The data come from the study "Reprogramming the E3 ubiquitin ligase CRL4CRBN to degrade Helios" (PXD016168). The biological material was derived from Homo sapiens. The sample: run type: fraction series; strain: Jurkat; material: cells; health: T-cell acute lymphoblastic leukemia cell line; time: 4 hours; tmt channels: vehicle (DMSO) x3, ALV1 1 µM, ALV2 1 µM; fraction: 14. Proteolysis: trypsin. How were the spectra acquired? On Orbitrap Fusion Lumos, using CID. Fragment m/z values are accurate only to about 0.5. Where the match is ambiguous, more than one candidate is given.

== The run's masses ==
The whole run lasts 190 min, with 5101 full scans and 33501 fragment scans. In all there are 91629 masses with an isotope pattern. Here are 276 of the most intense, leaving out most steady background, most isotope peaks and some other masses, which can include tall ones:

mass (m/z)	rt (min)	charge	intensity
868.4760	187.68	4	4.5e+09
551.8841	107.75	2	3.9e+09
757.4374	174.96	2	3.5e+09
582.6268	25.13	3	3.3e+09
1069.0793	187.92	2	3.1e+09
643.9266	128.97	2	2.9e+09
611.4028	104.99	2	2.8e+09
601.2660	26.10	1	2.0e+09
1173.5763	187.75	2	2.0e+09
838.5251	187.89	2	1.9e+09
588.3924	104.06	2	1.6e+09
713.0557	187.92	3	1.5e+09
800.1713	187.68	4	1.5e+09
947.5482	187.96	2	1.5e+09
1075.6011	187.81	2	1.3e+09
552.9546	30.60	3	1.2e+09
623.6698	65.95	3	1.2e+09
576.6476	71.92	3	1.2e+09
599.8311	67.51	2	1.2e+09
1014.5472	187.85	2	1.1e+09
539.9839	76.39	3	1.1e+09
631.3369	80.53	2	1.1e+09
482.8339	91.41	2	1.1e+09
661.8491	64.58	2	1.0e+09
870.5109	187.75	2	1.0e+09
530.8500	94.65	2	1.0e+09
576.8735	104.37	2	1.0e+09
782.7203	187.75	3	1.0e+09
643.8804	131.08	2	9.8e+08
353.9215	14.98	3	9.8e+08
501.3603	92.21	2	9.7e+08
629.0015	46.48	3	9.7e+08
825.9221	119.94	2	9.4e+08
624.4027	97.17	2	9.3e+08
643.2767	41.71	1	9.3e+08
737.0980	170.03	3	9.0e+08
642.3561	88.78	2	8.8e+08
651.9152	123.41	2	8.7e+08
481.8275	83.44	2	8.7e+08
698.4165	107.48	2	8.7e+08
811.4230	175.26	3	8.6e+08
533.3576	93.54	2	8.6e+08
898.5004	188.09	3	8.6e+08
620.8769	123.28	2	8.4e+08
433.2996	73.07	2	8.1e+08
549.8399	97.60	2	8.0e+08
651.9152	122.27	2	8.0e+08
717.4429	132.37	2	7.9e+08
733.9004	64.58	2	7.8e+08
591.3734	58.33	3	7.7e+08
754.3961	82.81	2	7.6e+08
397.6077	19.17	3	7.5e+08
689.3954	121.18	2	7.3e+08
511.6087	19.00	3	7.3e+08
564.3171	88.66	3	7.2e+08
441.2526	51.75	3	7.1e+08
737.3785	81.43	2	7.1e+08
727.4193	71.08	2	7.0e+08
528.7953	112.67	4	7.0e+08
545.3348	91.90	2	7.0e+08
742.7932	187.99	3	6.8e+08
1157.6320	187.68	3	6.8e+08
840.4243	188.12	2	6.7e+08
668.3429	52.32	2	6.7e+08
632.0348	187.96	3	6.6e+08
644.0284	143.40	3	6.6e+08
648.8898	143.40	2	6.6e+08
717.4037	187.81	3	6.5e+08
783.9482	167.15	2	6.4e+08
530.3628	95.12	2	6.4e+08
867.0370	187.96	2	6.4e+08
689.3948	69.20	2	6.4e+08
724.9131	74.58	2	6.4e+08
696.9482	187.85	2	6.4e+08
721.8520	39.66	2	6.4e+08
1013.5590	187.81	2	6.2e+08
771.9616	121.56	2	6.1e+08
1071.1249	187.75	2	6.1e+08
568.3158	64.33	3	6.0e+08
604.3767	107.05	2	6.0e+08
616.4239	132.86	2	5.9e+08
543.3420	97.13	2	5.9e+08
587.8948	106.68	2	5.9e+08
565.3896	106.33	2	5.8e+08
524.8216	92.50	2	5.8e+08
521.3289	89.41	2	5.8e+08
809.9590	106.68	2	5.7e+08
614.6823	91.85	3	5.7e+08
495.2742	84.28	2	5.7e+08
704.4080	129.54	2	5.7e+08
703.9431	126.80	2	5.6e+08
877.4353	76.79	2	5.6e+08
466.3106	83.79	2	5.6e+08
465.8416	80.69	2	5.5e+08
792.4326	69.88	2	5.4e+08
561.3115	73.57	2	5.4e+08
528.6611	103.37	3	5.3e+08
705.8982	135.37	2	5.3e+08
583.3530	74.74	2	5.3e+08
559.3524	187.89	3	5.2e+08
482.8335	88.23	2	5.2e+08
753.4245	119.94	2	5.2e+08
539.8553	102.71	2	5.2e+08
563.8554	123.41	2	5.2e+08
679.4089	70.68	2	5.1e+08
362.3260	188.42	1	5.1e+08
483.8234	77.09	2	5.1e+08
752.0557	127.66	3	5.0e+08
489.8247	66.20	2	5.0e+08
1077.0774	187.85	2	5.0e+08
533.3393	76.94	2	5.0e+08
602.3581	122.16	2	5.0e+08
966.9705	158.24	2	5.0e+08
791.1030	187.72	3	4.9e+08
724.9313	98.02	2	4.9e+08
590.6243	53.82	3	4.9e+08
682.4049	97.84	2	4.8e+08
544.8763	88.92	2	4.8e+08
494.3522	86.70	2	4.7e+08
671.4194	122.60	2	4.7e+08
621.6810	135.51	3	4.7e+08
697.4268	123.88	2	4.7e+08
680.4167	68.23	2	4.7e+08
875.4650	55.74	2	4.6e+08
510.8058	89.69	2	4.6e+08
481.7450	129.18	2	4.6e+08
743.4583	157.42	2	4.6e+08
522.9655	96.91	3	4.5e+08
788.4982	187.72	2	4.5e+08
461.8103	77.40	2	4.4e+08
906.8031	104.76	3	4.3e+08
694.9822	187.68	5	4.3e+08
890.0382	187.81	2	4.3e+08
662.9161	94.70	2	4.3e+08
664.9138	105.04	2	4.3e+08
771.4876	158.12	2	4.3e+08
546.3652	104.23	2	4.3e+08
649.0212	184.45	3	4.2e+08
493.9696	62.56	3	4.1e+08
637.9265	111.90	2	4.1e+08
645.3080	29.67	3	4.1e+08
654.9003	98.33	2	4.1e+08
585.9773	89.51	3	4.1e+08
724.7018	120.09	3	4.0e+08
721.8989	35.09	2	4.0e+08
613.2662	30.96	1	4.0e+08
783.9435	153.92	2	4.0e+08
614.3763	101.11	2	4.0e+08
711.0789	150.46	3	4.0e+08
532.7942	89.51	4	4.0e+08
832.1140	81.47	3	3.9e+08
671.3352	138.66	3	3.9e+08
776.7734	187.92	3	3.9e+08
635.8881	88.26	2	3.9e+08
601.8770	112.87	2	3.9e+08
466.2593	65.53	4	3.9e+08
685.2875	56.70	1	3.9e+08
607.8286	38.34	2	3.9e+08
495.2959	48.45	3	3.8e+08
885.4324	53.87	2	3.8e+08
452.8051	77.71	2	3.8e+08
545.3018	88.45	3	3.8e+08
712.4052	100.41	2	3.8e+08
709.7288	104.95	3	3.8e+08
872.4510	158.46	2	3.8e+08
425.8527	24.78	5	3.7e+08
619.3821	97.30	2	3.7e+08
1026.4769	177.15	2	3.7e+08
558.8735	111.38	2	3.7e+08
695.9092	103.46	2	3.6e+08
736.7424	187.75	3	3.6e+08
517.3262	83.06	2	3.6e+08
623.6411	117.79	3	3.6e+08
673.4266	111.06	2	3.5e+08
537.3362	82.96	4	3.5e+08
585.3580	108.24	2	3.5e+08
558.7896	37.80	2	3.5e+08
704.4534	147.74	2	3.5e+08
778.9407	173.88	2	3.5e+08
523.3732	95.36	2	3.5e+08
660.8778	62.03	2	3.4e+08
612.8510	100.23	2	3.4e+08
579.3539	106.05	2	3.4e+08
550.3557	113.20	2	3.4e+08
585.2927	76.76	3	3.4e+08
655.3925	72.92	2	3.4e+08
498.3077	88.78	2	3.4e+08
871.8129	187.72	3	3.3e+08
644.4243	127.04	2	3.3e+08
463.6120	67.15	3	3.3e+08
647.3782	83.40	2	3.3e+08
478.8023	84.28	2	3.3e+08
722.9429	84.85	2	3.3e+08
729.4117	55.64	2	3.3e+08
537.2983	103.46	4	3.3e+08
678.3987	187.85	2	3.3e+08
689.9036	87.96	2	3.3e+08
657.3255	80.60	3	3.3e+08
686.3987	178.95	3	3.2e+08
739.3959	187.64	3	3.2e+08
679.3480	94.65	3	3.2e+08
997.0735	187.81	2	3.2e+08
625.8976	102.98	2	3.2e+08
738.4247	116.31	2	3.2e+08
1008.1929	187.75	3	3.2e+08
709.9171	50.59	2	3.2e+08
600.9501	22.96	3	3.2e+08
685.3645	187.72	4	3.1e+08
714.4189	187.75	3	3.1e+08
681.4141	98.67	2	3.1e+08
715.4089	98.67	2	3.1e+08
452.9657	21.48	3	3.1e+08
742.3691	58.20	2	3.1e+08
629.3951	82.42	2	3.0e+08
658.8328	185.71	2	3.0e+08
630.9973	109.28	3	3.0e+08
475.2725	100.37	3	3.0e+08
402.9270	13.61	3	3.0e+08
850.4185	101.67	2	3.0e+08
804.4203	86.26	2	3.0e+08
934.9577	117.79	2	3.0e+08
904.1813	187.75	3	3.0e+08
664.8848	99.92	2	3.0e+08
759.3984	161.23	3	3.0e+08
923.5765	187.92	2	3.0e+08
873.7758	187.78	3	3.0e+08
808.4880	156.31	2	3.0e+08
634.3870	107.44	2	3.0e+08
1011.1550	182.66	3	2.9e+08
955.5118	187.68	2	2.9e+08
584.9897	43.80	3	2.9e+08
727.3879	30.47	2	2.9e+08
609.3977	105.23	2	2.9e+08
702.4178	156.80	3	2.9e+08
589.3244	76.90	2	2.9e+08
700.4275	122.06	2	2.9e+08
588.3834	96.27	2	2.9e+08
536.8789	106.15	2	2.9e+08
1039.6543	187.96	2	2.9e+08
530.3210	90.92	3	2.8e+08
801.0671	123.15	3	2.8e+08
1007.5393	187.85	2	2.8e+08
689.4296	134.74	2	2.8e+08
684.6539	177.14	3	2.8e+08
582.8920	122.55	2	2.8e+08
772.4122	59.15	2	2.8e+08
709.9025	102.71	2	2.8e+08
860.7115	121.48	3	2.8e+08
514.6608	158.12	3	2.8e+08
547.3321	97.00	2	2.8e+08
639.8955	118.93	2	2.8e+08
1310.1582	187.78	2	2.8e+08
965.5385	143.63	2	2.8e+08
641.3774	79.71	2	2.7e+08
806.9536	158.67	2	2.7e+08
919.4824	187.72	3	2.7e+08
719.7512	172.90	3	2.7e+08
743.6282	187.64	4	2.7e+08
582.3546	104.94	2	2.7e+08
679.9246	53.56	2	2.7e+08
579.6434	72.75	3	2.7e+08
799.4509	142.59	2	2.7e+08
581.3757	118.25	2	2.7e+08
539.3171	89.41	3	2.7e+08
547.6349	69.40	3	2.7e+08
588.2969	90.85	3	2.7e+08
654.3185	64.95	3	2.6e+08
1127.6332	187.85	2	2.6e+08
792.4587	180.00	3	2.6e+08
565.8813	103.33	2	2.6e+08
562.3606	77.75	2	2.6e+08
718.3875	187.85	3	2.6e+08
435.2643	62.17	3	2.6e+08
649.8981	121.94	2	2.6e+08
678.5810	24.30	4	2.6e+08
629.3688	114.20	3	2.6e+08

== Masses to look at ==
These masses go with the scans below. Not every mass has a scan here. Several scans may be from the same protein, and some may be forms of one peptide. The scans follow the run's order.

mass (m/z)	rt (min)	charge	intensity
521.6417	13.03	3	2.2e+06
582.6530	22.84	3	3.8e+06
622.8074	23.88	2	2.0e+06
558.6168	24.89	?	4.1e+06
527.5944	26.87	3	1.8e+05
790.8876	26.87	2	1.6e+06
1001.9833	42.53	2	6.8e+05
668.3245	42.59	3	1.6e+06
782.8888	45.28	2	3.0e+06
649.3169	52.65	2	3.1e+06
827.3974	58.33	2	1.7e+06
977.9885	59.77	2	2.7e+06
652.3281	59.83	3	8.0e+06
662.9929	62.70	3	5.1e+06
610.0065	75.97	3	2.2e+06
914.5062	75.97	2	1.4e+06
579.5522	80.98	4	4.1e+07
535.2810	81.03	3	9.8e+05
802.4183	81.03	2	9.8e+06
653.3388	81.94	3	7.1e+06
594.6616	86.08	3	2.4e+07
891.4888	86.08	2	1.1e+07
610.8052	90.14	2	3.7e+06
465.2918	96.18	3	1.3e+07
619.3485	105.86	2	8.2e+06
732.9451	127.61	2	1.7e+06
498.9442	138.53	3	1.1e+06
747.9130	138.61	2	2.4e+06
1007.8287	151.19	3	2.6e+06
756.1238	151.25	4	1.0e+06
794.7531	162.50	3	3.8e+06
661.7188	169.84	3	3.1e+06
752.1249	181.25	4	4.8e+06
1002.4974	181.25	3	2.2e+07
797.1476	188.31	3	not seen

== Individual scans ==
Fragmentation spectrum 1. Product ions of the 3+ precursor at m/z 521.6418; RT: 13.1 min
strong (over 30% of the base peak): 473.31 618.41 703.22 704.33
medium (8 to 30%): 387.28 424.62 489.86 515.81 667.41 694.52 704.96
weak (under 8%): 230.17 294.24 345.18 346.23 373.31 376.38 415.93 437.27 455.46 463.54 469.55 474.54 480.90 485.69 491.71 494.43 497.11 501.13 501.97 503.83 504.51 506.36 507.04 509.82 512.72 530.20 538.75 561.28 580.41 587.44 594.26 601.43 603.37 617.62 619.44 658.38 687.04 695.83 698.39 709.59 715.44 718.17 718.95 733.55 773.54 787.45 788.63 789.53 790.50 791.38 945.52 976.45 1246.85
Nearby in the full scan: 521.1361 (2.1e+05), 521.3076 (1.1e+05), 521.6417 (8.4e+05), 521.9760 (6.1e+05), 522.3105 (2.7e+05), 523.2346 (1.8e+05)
Putative peptide: [+229.1629]-K[+229.1629]GEGDGGQK[+229.1629] (near certain, 99%)
Source protein: Chromodomain-helicase-DNA-binding protein 3 (CHD3, Q12873)
Fragment matches: {"y1": 376.38, "y4": 618.41, "y5": 733.55, "y6": 790.50, "y8": 976.45, "b1^2": 294.24, "b4^2": 415.93, "b5": 945.52, "b5^2": 473.31, "b6^2": 501.97, "b8^2": 594.26, "b3^2 or y6-17^2": 387.28, "precursor-18^3": 515.81, "y4 isotope": 619.44, "y6 isotope": 791.38}

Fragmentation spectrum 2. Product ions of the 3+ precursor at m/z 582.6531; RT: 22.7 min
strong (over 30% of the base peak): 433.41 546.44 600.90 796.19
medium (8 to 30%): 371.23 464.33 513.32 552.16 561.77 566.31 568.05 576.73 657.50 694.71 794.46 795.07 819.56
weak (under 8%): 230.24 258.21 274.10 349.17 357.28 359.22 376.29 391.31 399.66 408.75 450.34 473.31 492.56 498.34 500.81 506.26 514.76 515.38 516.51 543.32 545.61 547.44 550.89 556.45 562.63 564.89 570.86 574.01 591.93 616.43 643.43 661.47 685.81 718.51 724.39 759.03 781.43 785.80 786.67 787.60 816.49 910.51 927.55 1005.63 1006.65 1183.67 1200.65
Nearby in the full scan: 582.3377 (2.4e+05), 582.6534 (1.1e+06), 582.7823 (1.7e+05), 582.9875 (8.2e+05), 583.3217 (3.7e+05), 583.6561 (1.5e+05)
Putative peptide: [+229.1629]-ERPEGETGDLGK[+229.1629] (near certain, 99%)
Source protein: Chromodomain-helicase-DNA-binding protein 3 (CHD3, Q12873)
Fragment matches: {"y1": 376.29, "y2": 433.41, "y3": 546.44, "y4": 661.47, "y5": 718.51, "y6": 819.56, "y8": 1005.63, "y9^2": 568.05, "y10^2": 616.43, "y11^2": 694.71, "b1": 359.22, "b2": 515.38, "b4^2": 371.23, "b6": 927.55, "b6^2": 464.33, "b7^2": 514.76, "b8^2": 543.32, "b9": 1200.65, "b9^2": 600.90, "b10^2": 657.50, "y4-18": 643.43, "b2-17": 498.34, "b5-17": 781.43, "b6-17": 910.51, "precursor-18^3": 576.73, "y3 isotope": 547.44, "y8 isotope": 1006.65}

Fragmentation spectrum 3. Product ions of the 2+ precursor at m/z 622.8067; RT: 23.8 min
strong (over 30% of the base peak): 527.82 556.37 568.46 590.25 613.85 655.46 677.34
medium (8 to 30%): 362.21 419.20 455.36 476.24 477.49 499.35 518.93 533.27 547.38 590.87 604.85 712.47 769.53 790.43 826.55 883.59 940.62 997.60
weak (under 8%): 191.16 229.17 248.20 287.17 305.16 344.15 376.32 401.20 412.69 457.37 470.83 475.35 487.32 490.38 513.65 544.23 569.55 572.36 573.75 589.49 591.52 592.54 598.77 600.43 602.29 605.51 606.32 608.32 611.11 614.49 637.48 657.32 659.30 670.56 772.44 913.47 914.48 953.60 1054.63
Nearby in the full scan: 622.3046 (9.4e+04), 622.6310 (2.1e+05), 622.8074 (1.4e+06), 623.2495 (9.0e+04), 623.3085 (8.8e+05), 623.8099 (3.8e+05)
Putative peptide: [+229.1629]-PQLSGGGGGGGGD (near certain, 99%)
Source protein: Lymphoid enhancer-binding factor 1 (LEF1, Q9UJU2)
Fragment matches: {"y2": 191.16, "y3": 248.20, "y4": 305.16, "y5": 362.21, "y6": 419.20, "y7": 476.24, "y8": 533.27, "y9": 590.25, "y10": 677.34, "y11": 790.43, "b2": 455.36, "b3": 568.46, "b4": 655.46, "b5": 712.47, "b6": 769.53, "b7": 826.55, "b8": 883.59, "b9": 940.62, "b10": 997.60, "b11": 1054.63, "y4-18": 287.17, "y5-18": 344.15, "y6-18": 401.20, "y9-18": 572.36, "y10-18": 659.30, "y11-18": 772.44, "b4-18": 637.48, "precursor-18^2": 613.85, "b3 isotope": 569.55}

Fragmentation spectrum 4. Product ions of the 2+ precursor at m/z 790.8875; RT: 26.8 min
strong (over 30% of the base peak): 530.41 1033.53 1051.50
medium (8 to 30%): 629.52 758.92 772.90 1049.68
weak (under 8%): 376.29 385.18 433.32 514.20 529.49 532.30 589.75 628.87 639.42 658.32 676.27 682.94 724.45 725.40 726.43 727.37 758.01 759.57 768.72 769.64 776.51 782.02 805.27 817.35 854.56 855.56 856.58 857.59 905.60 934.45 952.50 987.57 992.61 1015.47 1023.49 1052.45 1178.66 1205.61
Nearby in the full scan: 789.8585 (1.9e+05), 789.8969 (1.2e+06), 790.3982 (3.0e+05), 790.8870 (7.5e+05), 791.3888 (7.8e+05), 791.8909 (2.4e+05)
Putative peptide: DTSVEGSEM[+15.9949]VPGK[+229.1629] (near certain, 99%)
Source protein: Regulator of chromosome condensation (RCC1, P18754)
Fragment matches: {"y1": 376.29, "y2": 433.32, "y3": 530.41, "y4": 629.52, "y5": 776.51, "y6": 905.60, "y7": 992.61, "y8": 1049.68, "y9": 1178.66, "y10^2": 639.42, "y11^2": 682.94, "b5": 532.30, "b9": 952.50, "b10": 1051.50, "b12": 1205.61, "b4-18": 385.18, "b7-18": 658.32, "b9-18": 934.45, "b10-18": 1033.53, "precursor-18^2": 782.02, "b10 isotope": 1052.45}

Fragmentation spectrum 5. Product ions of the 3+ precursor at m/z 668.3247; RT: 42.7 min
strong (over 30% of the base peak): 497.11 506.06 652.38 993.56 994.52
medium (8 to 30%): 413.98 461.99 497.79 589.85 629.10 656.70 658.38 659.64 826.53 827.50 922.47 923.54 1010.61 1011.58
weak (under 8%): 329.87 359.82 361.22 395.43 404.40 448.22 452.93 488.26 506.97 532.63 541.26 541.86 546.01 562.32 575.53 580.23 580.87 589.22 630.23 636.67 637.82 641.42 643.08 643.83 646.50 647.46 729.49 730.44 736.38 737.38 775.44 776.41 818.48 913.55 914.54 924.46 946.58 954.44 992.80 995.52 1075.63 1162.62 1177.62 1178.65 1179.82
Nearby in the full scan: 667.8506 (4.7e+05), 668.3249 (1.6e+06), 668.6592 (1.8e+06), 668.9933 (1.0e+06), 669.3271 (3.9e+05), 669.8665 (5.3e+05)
Putative peptide: [+229.1629]-M[+15.9949]ETEADAPSPAPSLGER (near certain, 99%)
Source protein: Chromodomain-helicase-DNA-binding protein 3 (CHD3, Q12873)
Fragment matches: {"y3": 361.22, "y6": 658.38, "y7": 729.49, "y8": 826.53, "y8^2": 413.98, "y9": 913.55, "y10": 1010.61, "y10^2": 506.06, "y11^2": 541.26, "b4": 736.38, "b6": 922.47, "b6^2": 461.99, "b7": 993.56, "b9": 1177.62, "y6-17": 641.42, "y12-18": 1178.65, "b2-18": 488.26, "b10-18^2": 629.10, "b4 isotope": 737.38, "y12-18 isotope": 1179.82}

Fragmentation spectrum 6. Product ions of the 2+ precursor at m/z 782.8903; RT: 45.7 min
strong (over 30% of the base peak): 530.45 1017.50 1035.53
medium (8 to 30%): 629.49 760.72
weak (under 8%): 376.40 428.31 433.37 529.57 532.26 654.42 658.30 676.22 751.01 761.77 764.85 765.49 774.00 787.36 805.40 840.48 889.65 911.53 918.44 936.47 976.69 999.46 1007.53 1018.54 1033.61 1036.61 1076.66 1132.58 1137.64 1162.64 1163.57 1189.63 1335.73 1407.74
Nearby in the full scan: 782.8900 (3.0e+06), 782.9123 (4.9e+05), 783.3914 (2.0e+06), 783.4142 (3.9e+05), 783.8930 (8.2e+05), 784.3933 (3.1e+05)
Compared with scan 4, the neutral mass is about 15.99 Da lighter. Recurring here: that scan's y1, y2, y3 and y4. Moved by the same mass: scan 4's b9 to 936.47, b10 to 1035.53, b12 to 1189.63, y5 to 760.72, y6 to 889.65.
Putative peptide: DTSVEGSEMVPGK[+229.1629] (near certain, 99%)
Source protein: Regulator of chromosome condensation (RCC1, P18754)
Fragment matches: {"y1": 376.40, "y2": 433.37, "y3": 530.45, "y4": 629.49, "y5": 760.72, "y6": 889.65, "y8": 1033.61, "y9": 1162.64, "b8": 805.40, "b9": 936.47, "b10": 1035.53, "b11": 1132.58, "b12": 1189.63, "b8-18": 787.36, "b9-18": 918.44, "b10-18": 1017.50, "precursor-18^2": 774.00, "y5 isotope": 761.77, "b10-18 isotope": 1018.54, "b10 isotope": 1036.61, "y9 isotope": 1163.57}

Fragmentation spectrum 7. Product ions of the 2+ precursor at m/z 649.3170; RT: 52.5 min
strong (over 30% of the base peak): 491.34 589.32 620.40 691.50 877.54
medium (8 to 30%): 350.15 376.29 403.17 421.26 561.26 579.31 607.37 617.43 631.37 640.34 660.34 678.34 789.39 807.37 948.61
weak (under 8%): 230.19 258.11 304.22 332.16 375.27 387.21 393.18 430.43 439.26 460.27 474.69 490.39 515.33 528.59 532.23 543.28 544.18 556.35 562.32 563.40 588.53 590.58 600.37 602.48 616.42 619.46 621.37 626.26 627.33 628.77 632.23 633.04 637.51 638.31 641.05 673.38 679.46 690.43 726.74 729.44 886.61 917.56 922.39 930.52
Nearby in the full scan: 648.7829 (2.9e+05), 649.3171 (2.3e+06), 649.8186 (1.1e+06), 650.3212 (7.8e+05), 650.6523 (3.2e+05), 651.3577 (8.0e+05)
Putative peptide: EGYAWAEDK[+229.1629] (near certain, 99%)
Source protein: RNA-splicing ligase RtcB homolog (RTCB, Q9Y3I0)
Fragment matches: {"y1": 376.29, "y2": 491.34, "y3": 620.40, "y4": 691.50, "y5": 877.54, "y5^2": 439.26, "y6": 948.61, "y7^2": 556.35, "b3": 350.15, "b4": 421.26, "b5": 607.37, "b6": 678.34, "b7": 807.37, "b8": 922.39, "y4-18": 673.38, "y6-18": 930.52, "b3-18": 332.16, "b4-18": 403.17, "b5-18": 589.32, "b6-18": 660.34, "b7-18": 789.39, "a4": 393.18, "a5": 579.31, "precursor-18^2": 640.34, "y3 isotope": 621.37, "b6 isotope": 679.46}

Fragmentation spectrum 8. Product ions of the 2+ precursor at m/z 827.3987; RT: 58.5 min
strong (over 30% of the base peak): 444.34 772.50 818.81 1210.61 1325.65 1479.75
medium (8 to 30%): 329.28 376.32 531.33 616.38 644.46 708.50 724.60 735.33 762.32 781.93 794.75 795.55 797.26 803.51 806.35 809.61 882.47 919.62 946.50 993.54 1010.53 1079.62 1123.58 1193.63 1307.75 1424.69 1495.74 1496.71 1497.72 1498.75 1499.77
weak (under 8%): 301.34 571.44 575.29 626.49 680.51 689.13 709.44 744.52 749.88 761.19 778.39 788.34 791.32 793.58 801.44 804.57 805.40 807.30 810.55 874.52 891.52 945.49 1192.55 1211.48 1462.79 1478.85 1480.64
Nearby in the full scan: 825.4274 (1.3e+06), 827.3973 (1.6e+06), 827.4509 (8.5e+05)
Putative peptide: [+229.1629]-VDSIQFC[+57.0215]NNGDR (near certain, 99%)
Source protein: Bromodomain and WD repeat-containing protein 1 (BRWD1, Q9NSI6)
Fragment matches: {"y5": 575.29, "y6": 735.33, "y7": 882.47, "y8": 1010.53, "y9": 1123.58, "y10": 1210.61, "y11": 1325.65, "b1": 329.28, "b2": 444.34, "b3": 531.33, "b4": 644.46, "b5": 772.50, "b6": 919.62, "b7": 1079.62, "b8": 1193.63, "b9": 1307.75, "b11": 1479.75, "y8-17": 993.54, "y10-18": 1192.55, "b4-18": 626.49, "b11-17": 1462.79, "a1": 301.34, "a4": 616.38, "a5": 744.52, "a6": 891.52, "precursor-18^2": 818.81, "y10 isotope": 1211.48, "b11 isotope": 1480.64}

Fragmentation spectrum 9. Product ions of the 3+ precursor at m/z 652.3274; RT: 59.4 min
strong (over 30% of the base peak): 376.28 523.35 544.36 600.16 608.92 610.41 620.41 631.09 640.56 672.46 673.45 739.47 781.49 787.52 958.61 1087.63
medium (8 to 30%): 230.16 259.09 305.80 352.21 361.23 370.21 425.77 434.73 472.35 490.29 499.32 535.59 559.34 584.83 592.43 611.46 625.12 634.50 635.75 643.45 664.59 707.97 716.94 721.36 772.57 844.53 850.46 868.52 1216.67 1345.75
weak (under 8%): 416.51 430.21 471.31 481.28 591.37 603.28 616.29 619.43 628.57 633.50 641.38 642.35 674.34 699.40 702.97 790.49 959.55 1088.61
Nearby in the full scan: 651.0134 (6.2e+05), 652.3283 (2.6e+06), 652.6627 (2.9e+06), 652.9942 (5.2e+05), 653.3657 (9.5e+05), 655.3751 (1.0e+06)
Putative peptide: [+229.1629]-LESIDGNEEESM[+15.9949]K[+229.1629] (near certain, 99%)
Source protein: Gem-associated protein 5 (GEMIN5, Q8TEQ6)
Fragment matches: {"y1": 376.28, "y2": 523.35, "y3": 610.41, "y3^2": 305.80, "y4": 739.47, "y4^2": 370.21, "y5": 868.52, "y5^2": 434.73, "y6^2": 499.32, "y8^2": 584.83, "y9^2": 642.35, "b2": 472.35, "b3": 559.34, "b4": 672.46, "b5": 787.52, "b6": 844.53, "b7": 958.61, "b8": 1087.63, "b8^2": 544.36, "b9": 1216.67, "b9^2": 608.92, "b10": 1345.75, "b11^2": 716.94, "b12^2": 790.49, "y3-18": 592.43, "y4-18": 721.36, "y5-18": 850.46, "y6-18^2": 490.29, "y9-18^2": 633.50, "b8-18^2": 535.59, "b9-18^2": 600.16, "b10-18^2": 664.59, "b11-18^2": 707.97, "b12-18^2": 781.49, "y3 isotope": 611.46, "b7 isotope": 959.55, "b8 isotope": 1088.61}

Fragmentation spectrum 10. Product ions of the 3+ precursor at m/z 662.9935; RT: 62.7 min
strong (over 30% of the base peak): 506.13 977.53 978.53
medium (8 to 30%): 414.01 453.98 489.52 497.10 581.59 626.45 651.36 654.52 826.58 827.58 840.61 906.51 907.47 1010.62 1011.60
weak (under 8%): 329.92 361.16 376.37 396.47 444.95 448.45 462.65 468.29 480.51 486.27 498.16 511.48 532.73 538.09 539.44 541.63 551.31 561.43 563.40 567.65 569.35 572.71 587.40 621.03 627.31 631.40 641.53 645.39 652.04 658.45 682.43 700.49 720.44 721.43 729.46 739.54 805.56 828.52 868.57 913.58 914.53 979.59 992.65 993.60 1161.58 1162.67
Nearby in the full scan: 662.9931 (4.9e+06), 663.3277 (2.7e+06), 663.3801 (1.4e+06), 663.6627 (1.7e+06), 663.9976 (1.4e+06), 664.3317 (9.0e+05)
Against scan 5, the neutral mass is about 15.99 Da lighter. The peaks in common include that scan's y6, y7, y8, y8^2, y9, y10 and y10^2. Shifted by that mass, divided by the ion's charge: scan 5's b4 to 720.44, b6 to 906.51, b6^2 to 453.98, b7 to 977.53, b9 to 1161.58.
Putative peptide: [+229.1629]-METEADAPSPAPSLGER (near certain, 99%)
Source protein: Chromodomain-helicase-DNA-binding protein 3 (CHD3, Q12873)
Fragment matches: {"y5": 561.43, "y6": 658.45, "y7": 729.46, "y8": 826.58, "y8^2": 414.01, "y9": 913.58, "y10": 1010.62, "y10^2": 506.13, "b4": 720.44, "b6": 906.51, "b6^2": 453.98, "b7": 977.53, "b7^2": 489.52, "b9": 1161.58, "b9^2": 581.59, "y10-18": 992.65, "y10-17": 993.60, "a3": 563.40, "b4 isotope": 721.43}

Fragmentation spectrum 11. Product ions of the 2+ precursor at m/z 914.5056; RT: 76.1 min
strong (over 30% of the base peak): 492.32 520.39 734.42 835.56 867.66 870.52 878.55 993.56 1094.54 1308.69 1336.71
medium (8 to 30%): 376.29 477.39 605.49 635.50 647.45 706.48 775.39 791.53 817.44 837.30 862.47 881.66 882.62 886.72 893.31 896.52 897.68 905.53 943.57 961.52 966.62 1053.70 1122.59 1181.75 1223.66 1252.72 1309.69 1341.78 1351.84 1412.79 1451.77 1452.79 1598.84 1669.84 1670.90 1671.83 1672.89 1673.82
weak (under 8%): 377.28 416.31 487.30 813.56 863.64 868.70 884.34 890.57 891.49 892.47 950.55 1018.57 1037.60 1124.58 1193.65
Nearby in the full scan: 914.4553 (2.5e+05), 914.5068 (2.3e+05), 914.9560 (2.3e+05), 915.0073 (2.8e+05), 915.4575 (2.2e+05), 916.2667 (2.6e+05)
Putative peptide: [+229.1629]-SVAC[+57.0215]GASVGYAVTK[+229.1629] (near certain, 99%)
Source protein: Regulator of chromosome condensation (RCC1, P18754)
Fragment matches: {"y1": 376.29, "y2": 477.39, "y6": 867.66, "y7": 966.62, "y8": 1053.70, "y9": 1124.58, "y11": 1341.78, "y12": 1412.79, "b2": 416.31, "b3": 487.30, "b6": 775.39, "b7": 862.47, "b8": 961.52, "b9": 1018.57, "b11": 1252.72, "b12": 1351.84, "b13": 1452.79, "b8-18": 943.57, "b4 or y4": 647.45, "y10 or b10": 1181.75, "precursor-18^2": 905.53, "b7 isotope": 863.64, "y6 isotope": 868.70}

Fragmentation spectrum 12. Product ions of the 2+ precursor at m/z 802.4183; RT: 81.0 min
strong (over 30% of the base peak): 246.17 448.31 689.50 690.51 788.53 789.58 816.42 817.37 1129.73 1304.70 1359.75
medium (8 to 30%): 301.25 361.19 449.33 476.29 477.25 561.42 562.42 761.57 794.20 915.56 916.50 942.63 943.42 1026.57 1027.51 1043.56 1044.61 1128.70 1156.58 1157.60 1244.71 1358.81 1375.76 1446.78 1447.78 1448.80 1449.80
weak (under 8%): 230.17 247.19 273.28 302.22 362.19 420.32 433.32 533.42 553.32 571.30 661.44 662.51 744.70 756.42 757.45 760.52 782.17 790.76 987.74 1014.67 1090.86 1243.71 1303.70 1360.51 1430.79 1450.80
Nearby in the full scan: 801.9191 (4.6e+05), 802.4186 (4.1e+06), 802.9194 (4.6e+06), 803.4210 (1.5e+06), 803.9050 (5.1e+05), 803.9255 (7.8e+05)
Putative peptide: [+229.1629]-AFIQVPQDDDAR (near certain, 99%)
Source protein: Staphylococcal nuclease domain-containing protein 1 (SND1, Q7KZF4)
Fragment matches: {"y2": 246.17, "y3": 361.19, "y4": 476.29, "y7": 816.42, "y8": 915.56, "y9": 1043.56, "y10": 1156.58, "y11": 1303.70, "b1": 301.25, "b2": 448.31, "b3": 561.42, "b4": 689.50, "b5": 788.53, "b8": 1128.70, "b9": 1243.71, "b10": 1358.81, "y9-17": 1026.57, "a1": 273.28, "a2": 420.32, "a3": 533.42, "a4": 661.44, "a5": 760.52, "y3 isotope": 362.19, "y4 isotope": 477.25}

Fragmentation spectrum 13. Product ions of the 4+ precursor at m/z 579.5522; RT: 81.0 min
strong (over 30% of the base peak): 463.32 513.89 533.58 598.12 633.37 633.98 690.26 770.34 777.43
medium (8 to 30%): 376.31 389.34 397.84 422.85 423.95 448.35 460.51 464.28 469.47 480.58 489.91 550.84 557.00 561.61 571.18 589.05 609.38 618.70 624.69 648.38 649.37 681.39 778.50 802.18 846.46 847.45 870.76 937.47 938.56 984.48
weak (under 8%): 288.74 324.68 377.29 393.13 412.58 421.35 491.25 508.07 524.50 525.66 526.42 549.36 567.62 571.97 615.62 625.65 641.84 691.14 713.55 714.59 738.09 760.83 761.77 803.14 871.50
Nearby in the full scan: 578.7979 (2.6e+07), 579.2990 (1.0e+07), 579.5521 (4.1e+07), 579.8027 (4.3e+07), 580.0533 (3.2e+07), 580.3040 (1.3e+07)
Putative peptide: [+229.1629]-FAEAEC[+57.0215]LAESHQHLSK[+229.1629] (near certain, 99%)
Source protein: Chromodomain-helicase-DNA-binding protein 3 (CHD3, Q12873)
Fragment matches: {"y1": 376.31, "y2": 463.32, "y3^2": 288.74, "y4": 713.55, "y5^2": 421.35, "y6^2": 489.91, "y7^2": 533.58, "y8^2": 598.12, "y9^2": 633.37, "y9^3": 422.85, "y10^2": 690.26, "y11^2": 770.34, "y11^3": 513.89, "b2": 448.35, "b4": 648.38, "b5": 777.43, "b6": 937.47, "b8^2": 561.61, "b11^2": 738.09, "b12^2": 802.18, "a3": 549.36, "y2 isotope": 464.28, "b4 isotope": 649.37}

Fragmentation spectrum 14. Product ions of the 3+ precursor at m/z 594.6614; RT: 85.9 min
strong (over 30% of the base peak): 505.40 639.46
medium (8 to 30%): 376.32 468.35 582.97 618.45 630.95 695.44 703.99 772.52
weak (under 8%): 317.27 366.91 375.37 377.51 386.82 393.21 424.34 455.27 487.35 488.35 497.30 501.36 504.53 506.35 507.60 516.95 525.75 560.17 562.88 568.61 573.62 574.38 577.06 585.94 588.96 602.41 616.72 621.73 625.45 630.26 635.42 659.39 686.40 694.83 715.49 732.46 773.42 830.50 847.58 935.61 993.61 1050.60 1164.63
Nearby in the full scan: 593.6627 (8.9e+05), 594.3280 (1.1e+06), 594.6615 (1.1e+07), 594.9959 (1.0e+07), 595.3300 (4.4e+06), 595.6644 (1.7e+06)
Putative peptide: [+229.1629]-SPSTGLYDNLEK[+229.1629] (near certain, 99%)
Source protein: NAD-dependent protein deacetylase sirtuin-2 (SIRT2, Q8IXJ6)
Fragment matches: {"y1": 376.32, "y2": 505.40, "y3": 618.45, "y4": 732.46, "y5": 847.58, "b1": 317.27, "b3": 501.36, "b4": 602.41, "b5": 659.39, "b6": 772.52, "b6^2": 386.82, "b7": 935.61, "b7^2": 468.35, "b8": 1050.60, "b9": 1164.63, "b9^2": 582.97, "b10^2": 639.46, "b11^2": 703.99, "y2-18": 487.35, "y4-17": 715.49, "y5-17": 830.50, "y1 isotope": 377.51, "y2-18 isotope": 488.35, "y2 isotope": 506.35, "b6 isotope": 773.42}

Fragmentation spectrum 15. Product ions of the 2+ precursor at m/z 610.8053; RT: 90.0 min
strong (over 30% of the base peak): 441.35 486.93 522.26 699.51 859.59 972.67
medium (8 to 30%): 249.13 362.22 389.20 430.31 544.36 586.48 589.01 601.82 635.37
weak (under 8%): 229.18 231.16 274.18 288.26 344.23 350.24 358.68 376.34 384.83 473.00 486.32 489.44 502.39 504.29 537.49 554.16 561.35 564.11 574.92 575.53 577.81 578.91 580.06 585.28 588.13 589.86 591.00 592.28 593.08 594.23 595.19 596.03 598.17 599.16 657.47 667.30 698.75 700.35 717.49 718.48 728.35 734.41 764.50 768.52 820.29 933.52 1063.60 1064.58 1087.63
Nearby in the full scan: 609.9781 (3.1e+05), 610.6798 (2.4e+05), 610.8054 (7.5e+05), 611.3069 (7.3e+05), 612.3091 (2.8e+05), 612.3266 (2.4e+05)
Putative peptide: [+229.1629]-AGEVIC[+57.0215]IDD (near certain, 99%)
Source protein: Chromodomain-helicase-DNA-binding protein 3 (CHD3, Q12873)
Fragment matches: {"y2": 249.13, "y3": 362.22, "y4": 522.26, "y5": 635.37, "y6": 734.41, "b4": 586.48, "b5": 699.51, "b6": 859.59, "b7": 972.67, "b8": 1087.63, "y2-18": 231.16, "y4-18": 504.29, "precursor-18^2": 601.82, "b5 isotope": 700.35}

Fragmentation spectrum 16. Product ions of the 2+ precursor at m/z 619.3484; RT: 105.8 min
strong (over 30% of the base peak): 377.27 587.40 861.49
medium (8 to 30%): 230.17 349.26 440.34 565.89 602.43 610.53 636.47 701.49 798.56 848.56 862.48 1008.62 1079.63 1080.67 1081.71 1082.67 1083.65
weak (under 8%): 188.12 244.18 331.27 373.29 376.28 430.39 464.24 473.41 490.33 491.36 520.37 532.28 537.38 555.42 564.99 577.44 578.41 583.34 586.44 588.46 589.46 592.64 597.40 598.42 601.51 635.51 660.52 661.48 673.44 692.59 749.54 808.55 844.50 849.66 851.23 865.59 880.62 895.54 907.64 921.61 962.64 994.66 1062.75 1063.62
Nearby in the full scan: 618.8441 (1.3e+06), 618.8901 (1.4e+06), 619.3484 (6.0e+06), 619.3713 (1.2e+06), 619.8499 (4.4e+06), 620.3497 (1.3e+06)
Putative peptide: [+229.1629]-FPQVFNTR (near certain, 99%)
Source protein: Transcription termination factor 3, mitochondrial (MTERF3, Q96E29)
Fragment matches: {"y4": 537.38, "y5": 636.47, "y7": 861.49, "b1": 377.27, "b3": 602.43, "b4": 701.49, "b5": 848.56, "b6": 962.64, "b7": 1063.62, "y3-17": 373.29, "y4-17": 520.37, "y7-17": 844.50, "a1": 349.26, "a4": 673.44, "precursor-18^2": 610.53, "b5 isotope": 849.66, "y7 isotope": 862.48}

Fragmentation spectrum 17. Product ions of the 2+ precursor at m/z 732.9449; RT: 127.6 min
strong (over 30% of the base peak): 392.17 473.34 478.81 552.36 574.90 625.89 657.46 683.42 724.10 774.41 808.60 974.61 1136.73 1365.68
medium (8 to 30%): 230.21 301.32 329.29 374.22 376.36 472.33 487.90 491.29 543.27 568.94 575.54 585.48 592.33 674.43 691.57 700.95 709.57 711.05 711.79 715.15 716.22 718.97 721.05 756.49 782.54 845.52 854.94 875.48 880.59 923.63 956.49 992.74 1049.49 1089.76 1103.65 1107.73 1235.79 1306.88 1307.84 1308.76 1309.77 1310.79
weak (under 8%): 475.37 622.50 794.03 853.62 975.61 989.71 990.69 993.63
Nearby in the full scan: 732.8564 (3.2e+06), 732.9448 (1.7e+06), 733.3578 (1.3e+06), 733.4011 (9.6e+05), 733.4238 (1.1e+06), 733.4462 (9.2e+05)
Putative peptide: [+229.1629]-VGGVDVSFVK[+229.1629] (near certain, 99%)
Source protein: Endonuclease V (ENDOV, Q8N8Q3)
Fragment matches: {"y1": 376.36, "y2": 475.37, "y3": 622.50, "y4": 709.57, "y5": 808.60, "y6": 923.63, "y9": 1136.73, "y9^2": 568.94, "b1": 329.29, "b5": 657.46, "b6": 756.49, "b8": 990.69, "b9": 1089.76, "y4-18": 691.57, "a1": 301.32, "precursor-18^2": 724.10}

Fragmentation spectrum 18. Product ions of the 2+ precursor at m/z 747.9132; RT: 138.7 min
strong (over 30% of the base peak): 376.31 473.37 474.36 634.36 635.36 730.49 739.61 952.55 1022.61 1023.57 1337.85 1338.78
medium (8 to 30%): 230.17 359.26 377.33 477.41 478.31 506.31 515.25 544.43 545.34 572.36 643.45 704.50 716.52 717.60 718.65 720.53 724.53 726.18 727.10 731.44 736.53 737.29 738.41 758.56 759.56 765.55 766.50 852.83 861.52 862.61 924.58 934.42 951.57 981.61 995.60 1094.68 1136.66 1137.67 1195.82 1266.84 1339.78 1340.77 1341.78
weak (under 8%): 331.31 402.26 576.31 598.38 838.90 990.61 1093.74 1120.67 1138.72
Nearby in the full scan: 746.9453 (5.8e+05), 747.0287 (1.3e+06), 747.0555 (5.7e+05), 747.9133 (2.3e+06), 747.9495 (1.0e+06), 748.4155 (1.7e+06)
Putative peptide: [+229.1629]-EFQMWAPK[+229.1629] (near certain, 99%)
Source protein: Chromodomain-helicase-DNA-binding protein 3 (CHD3, Q12873)
Fragment matches: {"y1": 376.31, "y2": 473.37, "y3": 544.43, "y4": 730.49, "y5": 861.52, "y7": 1136.66, "b1": 359.26, "b2": 506.31, "b3": 634.36, "b4": 765.55, "b5": 951.57, "b6": 1022.61, "b5-17": 934.42, "a1": 331.31, "y1 isotope": 377.33, "y4 isotope": 731.44}

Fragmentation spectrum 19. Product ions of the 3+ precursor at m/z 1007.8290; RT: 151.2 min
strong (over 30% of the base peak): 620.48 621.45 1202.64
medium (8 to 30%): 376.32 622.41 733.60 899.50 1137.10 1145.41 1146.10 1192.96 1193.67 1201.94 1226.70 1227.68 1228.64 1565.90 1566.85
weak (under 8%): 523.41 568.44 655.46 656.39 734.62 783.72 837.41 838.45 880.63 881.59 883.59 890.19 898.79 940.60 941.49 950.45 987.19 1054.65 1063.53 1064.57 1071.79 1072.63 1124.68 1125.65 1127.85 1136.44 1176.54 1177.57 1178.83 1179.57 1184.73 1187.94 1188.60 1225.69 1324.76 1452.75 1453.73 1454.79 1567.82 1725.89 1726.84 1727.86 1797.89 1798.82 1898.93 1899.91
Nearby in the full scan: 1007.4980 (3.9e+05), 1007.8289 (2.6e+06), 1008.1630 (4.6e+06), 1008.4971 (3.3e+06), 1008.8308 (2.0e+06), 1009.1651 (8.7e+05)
Against scan 3, this peptide measures about 1776.87 Da heavier. Shared peaks include that scan's b3, b4, b8, b9 and b11.
Putative peptide: [+229.1629]-PQLSGGGGGGGGDPELC[+57.0215]ATDEM[+15.9949]IPFK[+229.1629] (near certain, 99%)
Source protein: Lymphoid enhancer-binding factor 1 (LEF1, Q9UJU2)
Fragment matches: {"y1": 376.32, "y2": 523.41, "y3": 620.48, "y4": 733.60, "y5": 880.63, "y7": 1124.68, "y8": 1225.69, "b3": 568.44, "b4": 655.46, "b8": 883.59, "b9": 940.60, "b11": 1054.65, "b13": 1226.70, "b15": 1452.75, "b16": 1565.90, "b16^2": 783.72, "b17": 1725.89, "b21^2": 1071.79, "b22^2": 1145.41, "b23^2": 1201.94, "b23-18^2": 1192.96, "y3 isotope": 621.45, "b4 isotope": 656.39, "y4 isotope": 734.62, "b15 isotope": 1453.73, "b16 isotope": 1566.85}

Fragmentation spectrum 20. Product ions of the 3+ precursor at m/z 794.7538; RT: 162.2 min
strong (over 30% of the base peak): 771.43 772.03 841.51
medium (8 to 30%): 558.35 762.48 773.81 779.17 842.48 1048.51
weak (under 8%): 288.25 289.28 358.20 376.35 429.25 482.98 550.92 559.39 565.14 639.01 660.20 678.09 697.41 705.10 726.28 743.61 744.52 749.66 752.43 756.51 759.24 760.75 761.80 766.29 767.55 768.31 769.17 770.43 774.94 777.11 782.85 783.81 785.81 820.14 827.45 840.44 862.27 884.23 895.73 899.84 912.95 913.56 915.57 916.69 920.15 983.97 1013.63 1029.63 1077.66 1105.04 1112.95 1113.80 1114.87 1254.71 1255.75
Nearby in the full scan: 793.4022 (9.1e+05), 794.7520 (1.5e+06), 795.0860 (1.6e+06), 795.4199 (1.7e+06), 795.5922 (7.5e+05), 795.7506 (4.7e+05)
Putative peptide: [+229.1629]-QAEPADMRPEIWIAQELR (near certain, 99%)
Source protein: Bcl-2-like protein 11 (BCL2L11, O43521)
Fragment matches: {"y2": 288.25, "y10": 1254.71, "y12^2": 771.43, "y15^2": 912.95, "b1": 358.20, "b3": 558.35, "b6": 841.51, "b10^2": 678.09, "b13^2": 884.23, "b16^2": 1048.51, "y12-18^2": 762.48, "b3 isotope": 559.39, "b6 isotope": 842.48}

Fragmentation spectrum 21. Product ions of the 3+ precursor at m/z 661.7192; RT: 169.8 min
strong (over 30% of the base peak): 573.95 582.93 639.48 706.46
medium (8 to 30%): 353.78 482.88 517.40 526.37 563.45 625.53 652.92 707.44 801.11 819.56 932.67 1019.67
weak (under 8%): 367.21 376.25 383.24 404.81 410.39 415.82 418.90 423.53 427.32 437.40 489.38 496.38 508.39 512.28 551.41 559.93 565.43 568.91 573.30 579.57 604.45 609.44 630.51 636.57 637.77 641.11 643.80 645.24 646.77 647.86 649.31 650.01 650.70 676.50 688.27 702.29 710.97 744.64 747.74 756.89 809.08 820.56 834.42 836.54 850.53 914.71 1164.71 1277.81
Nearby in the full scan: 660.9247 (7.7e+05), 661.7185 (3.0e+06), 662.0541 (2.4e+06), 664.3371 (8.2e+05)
Putative peptide: [+229.1629]-HPVLC[+57.0215]QSLLPILVQH (near certain, 99%)
Source protein: Myb-binding protein 1A (MYBBP1A, Q9BQG0)
Fragment matches: {"y3": 383.24, "y4": 496.38, "y5": 609.44, "y6": 706.46, "y6^2": 353.78, "y7": 819.56, "y7^2": 410.39, "y8": 932.67, "y9": 1019.67, "y12^2": 710.97, "y14^2": 809.08, "b1": 367.21, "b3": 563.45, "b4": 676.50, "b5": 836.54, "b6^2": 482.88, "b7^2": 526.37, "b8": 1164.71, "b8^2": 582.93, "b9": 1277.81, "b9^2": 639.48, "b11^2": 744.64, "b12^2": 801.11, "b13^2": 850.53, "b7-18^2": 517.40, "b8-18^2": 573.95, "y6 isotope": 707.44, "y7 isotope": 820.56}

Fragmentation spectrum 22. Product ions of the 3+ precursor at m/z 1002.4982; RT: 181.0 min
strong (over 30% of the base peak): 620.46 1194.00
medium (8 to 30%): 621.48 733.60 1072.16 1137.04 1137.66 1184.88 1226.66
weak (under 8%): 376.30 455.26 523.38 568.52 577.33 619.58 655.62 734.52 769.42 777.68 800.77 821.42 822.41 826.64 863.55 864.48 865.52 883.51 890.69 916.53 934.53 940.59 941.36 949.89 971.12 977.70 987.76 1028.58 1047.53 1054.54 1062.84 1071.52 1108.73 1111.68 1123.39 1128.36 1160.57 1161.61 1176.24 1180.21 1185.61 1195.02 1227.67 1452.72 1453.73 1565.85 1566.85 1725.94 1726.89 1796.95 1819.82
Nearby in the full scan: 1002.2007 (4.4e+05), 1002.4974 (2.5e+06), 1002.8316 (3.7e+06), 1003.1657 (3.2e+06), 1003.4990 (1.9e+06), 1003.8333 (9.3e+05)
Relative to scan 19, this peptide measures about 15.99 Da lighter. Shared peaks include that scan's b13, b15, b16, b17, b21^2, y1, y3 and y4. Shifted by that mass, divided by the ion's charge: that scan's b22^2 to 1137.04, b23^2 to 1194.00, y5 to 864.48.
Putative peptide: [+229.1629]-PQLSGGGGGGGGDPELC[+57.0215]ATDEMIPFK[+229.1629] (near certain, 99%)
Source protein: Lymphoid enhancer-binding factor 1 (LEF1, Q9UJU2)
Fragment matches: {"y1": 376.30, "y3": 620.46, "y4": 733.60, "y5": 864.48, "y13^2": 890.69, "b3": 568.52, "b8": 883.51, "b9": 940.59, "b13": 1226.66, "b15": 1452.72, "b16": 1565.85, "b17": 1725.94, "b21^2": 1071.52, "b22^2": 1137.04, "b23^2": 1194.00, "b23-18^2": 1184.88, "y3 isotope": 621.48, "y4 isotope": 734.52, "b13 isotope": 1227.67, "b15 isotope": 1453.73, "b16 isotope": 1566.85, "b17 isotope": 1726.89}

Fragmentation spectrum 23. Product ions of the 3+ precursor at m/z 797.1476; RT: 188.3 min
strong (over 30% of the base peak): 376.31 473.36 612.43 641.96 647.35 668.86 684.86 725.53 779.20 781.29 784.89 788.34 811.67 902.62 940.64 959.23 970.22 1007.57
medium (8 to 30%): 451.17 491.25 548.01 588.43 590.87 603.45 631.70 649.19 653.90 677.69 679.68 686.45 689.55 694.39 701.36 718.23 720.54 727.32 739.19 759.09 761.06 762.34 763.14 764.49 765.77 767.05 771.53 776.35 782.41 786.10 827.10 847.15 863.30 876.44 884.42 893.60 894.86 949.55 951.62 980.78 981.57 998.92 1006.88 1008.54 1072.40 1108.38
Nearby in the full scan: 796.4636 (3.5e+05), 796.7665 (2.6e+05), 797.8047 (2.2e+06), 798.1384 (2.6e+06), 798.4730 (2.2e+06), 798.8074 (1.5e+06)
Putative peptide: [+229.1629]-QPENALVLELLEPLLSIIR (toss-up, 60%)
Source protein: Myb-binding protein 1A (MYBBP1A, Q9BQG0), if the peptide is right
Fragment matches: {"y7": 811.67, "y8": 940.64, "b9^2": 612.43, "b10^2": 668.86, "b11^2": 725.53, "b15^2": 951.62, "b18^2": 1108.38}

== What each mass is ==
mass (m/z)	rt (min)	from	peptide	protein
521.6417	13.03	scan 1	[+229.1629]-K[+229.1629]GEGDGGQK[+229.1629]	CHD3
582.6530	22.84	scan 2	[+229.1629]-ERPEGETGDLGK[+229.1629]	CHD3
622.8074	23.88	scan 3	[+229.1629]-PQLSGGGGGGGGD	LEF1
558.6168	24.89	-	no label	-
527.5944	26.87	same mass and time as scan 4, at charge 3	DTSVEGSEM[+15.9949]VPGK[+229.1629]	RCC1
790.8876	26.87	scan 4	DTSVEGSEM[+15.9949]VPGK[+229.1629]	RCC1
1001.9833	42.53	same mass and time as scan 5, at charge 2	[+229.1629]-M[+15.9949]ETEADAPSPAPSLGER	CHD3
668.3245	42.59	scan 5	[+229.1629]-M[+15.9949]ETEADAPSPAPSLGER	CHD3
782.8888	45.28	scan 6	DTSVEGSEMVPGK[+229.1629]	RCC1
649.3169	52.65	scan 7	EGYAWAEDK[+229.1629]	RTCB
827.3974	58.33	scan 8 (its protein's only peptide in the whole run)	[+229.1629]-VDSIQFC[+57.0215]NNGDR	BRWD1 (rests on one peptide)
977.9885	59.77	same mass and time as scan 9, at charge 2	[+229.1629]-LESIDGNEEESM[+15.9949]K[+229.1629]	GEMIN5
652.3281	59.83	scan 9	[+229.1629]-LESIDGNEEESM[+15.9949]K[+229.1629]	GEMIN5
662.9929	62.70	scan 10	[+229.1629]-METEADAPSPAPSLGER	CHD3
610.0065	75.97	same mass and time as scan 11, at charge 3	[+229.1629]-SVAC[+57.0215]GASVGYAVTK[+229.1629]	RCC1
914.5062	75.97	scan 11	[+229.1629]-SVAC[+57.0215]GASVGYAVTK[+229.1629]	RCC1
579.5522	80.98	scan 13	[+229.1629]-FAEAEC[+57.0215]LAESHQHLSK[+229.1629]	CHD3
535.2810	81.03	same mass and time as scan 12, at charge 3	[+229.1629]-AFIQVPQDDDAR	SND1
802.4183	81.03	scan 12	[+229.1629]-AFIQVPQDDDAR	SND1
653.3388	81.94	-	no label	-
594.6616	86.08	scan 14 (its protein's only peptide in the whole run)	[+229.1629]-SPSTGLYDNLEK[+229.1629]	SIRT2 (rests on one peptide)
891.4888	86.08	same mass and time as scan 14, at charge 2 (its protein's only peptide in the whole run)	[+229.1629]-SPSTGLYDNLEK[+229.1629]	SIRT2 (rests on one peptide)
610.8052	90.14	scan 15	[+229.1629]-AGEVIC[+57.0215]IDD	CHD3
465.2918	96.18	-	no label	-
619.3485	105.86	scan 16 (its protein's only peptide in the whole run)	[+229.1629]-FPQVFNTR	MTERF3 (rests on one peptide)
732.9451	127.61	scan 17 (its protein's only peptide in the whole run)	[+229.1629]-VGGVDVSFVK[+229.1629]	ENDOV (rests on one peptide)
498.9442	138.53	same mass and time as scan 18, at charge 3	[+229.1629]-EFQMWAPK[+229.1629]	CHD3
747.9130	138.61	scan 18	[+229.1629]-EFQMWAPK[+229.1629]	CHD3
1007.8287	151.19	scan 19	[+229.1629]-PQLSGGGGGGGGDPELC[+57.0215]ATDEM[+15.9949]IPFK[+229.1629]	LEF1
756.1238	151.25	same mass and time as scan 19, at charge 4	[+229.1629]-PQLSGGGGGGGGDPELC[+57.0215]ATDEM[+15.9949]IPFK[+229.1629]	LEF1
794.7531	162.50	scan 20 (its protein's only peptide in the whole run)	[+229.1629]-QAEPADMRPEIWIAQELR	BCL2L11 (rests on one peptide)
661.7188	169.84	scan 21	[+229.1629]-HPVLC[+57.0215]QSLLPILVQH	MYBBP1A
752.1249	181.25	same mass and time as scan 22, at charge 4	[+229.1629]-PQLSGGGGGGGGDPELC[+57.0215]ATDEMIPFK[+229.1629]	LEF1
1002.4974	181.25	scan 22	[+229.1629]-PQLSGGGGGGGGDPELC[+57.0215]ATDEMIPFK[+229.1629]	LEF1
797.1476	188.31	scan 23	[+229.1629]-QPENALVLELLEPLLSIIR (uncertain)	MYBBP1A, if the peptide is right

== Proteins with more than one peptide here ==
- Scans 1, 2, 5, 10, 13, 15 and 18: 6 peptides of Chromodomain-helicase-DNA-binding protein 3 (CHD3, Q12873). These scans cover residues 120-128, 803-810, 1593-1609, 1663-1674, 1833-1848 and 1992-2000 of its 2000 residues.
- Scans 3, 19 and 22: 2 peptides of Lymphoid enhancer-binding factor 1 (LEF1, Q9UJU2). These scans cover residues 2-27 of its 399 residues.
- Scans 4, 6 and 11: 2 peptides of Regulator of chromosome condensation (RCC1, P18754). These scans cover residues 102-114 and 349-362 of its 421 residues.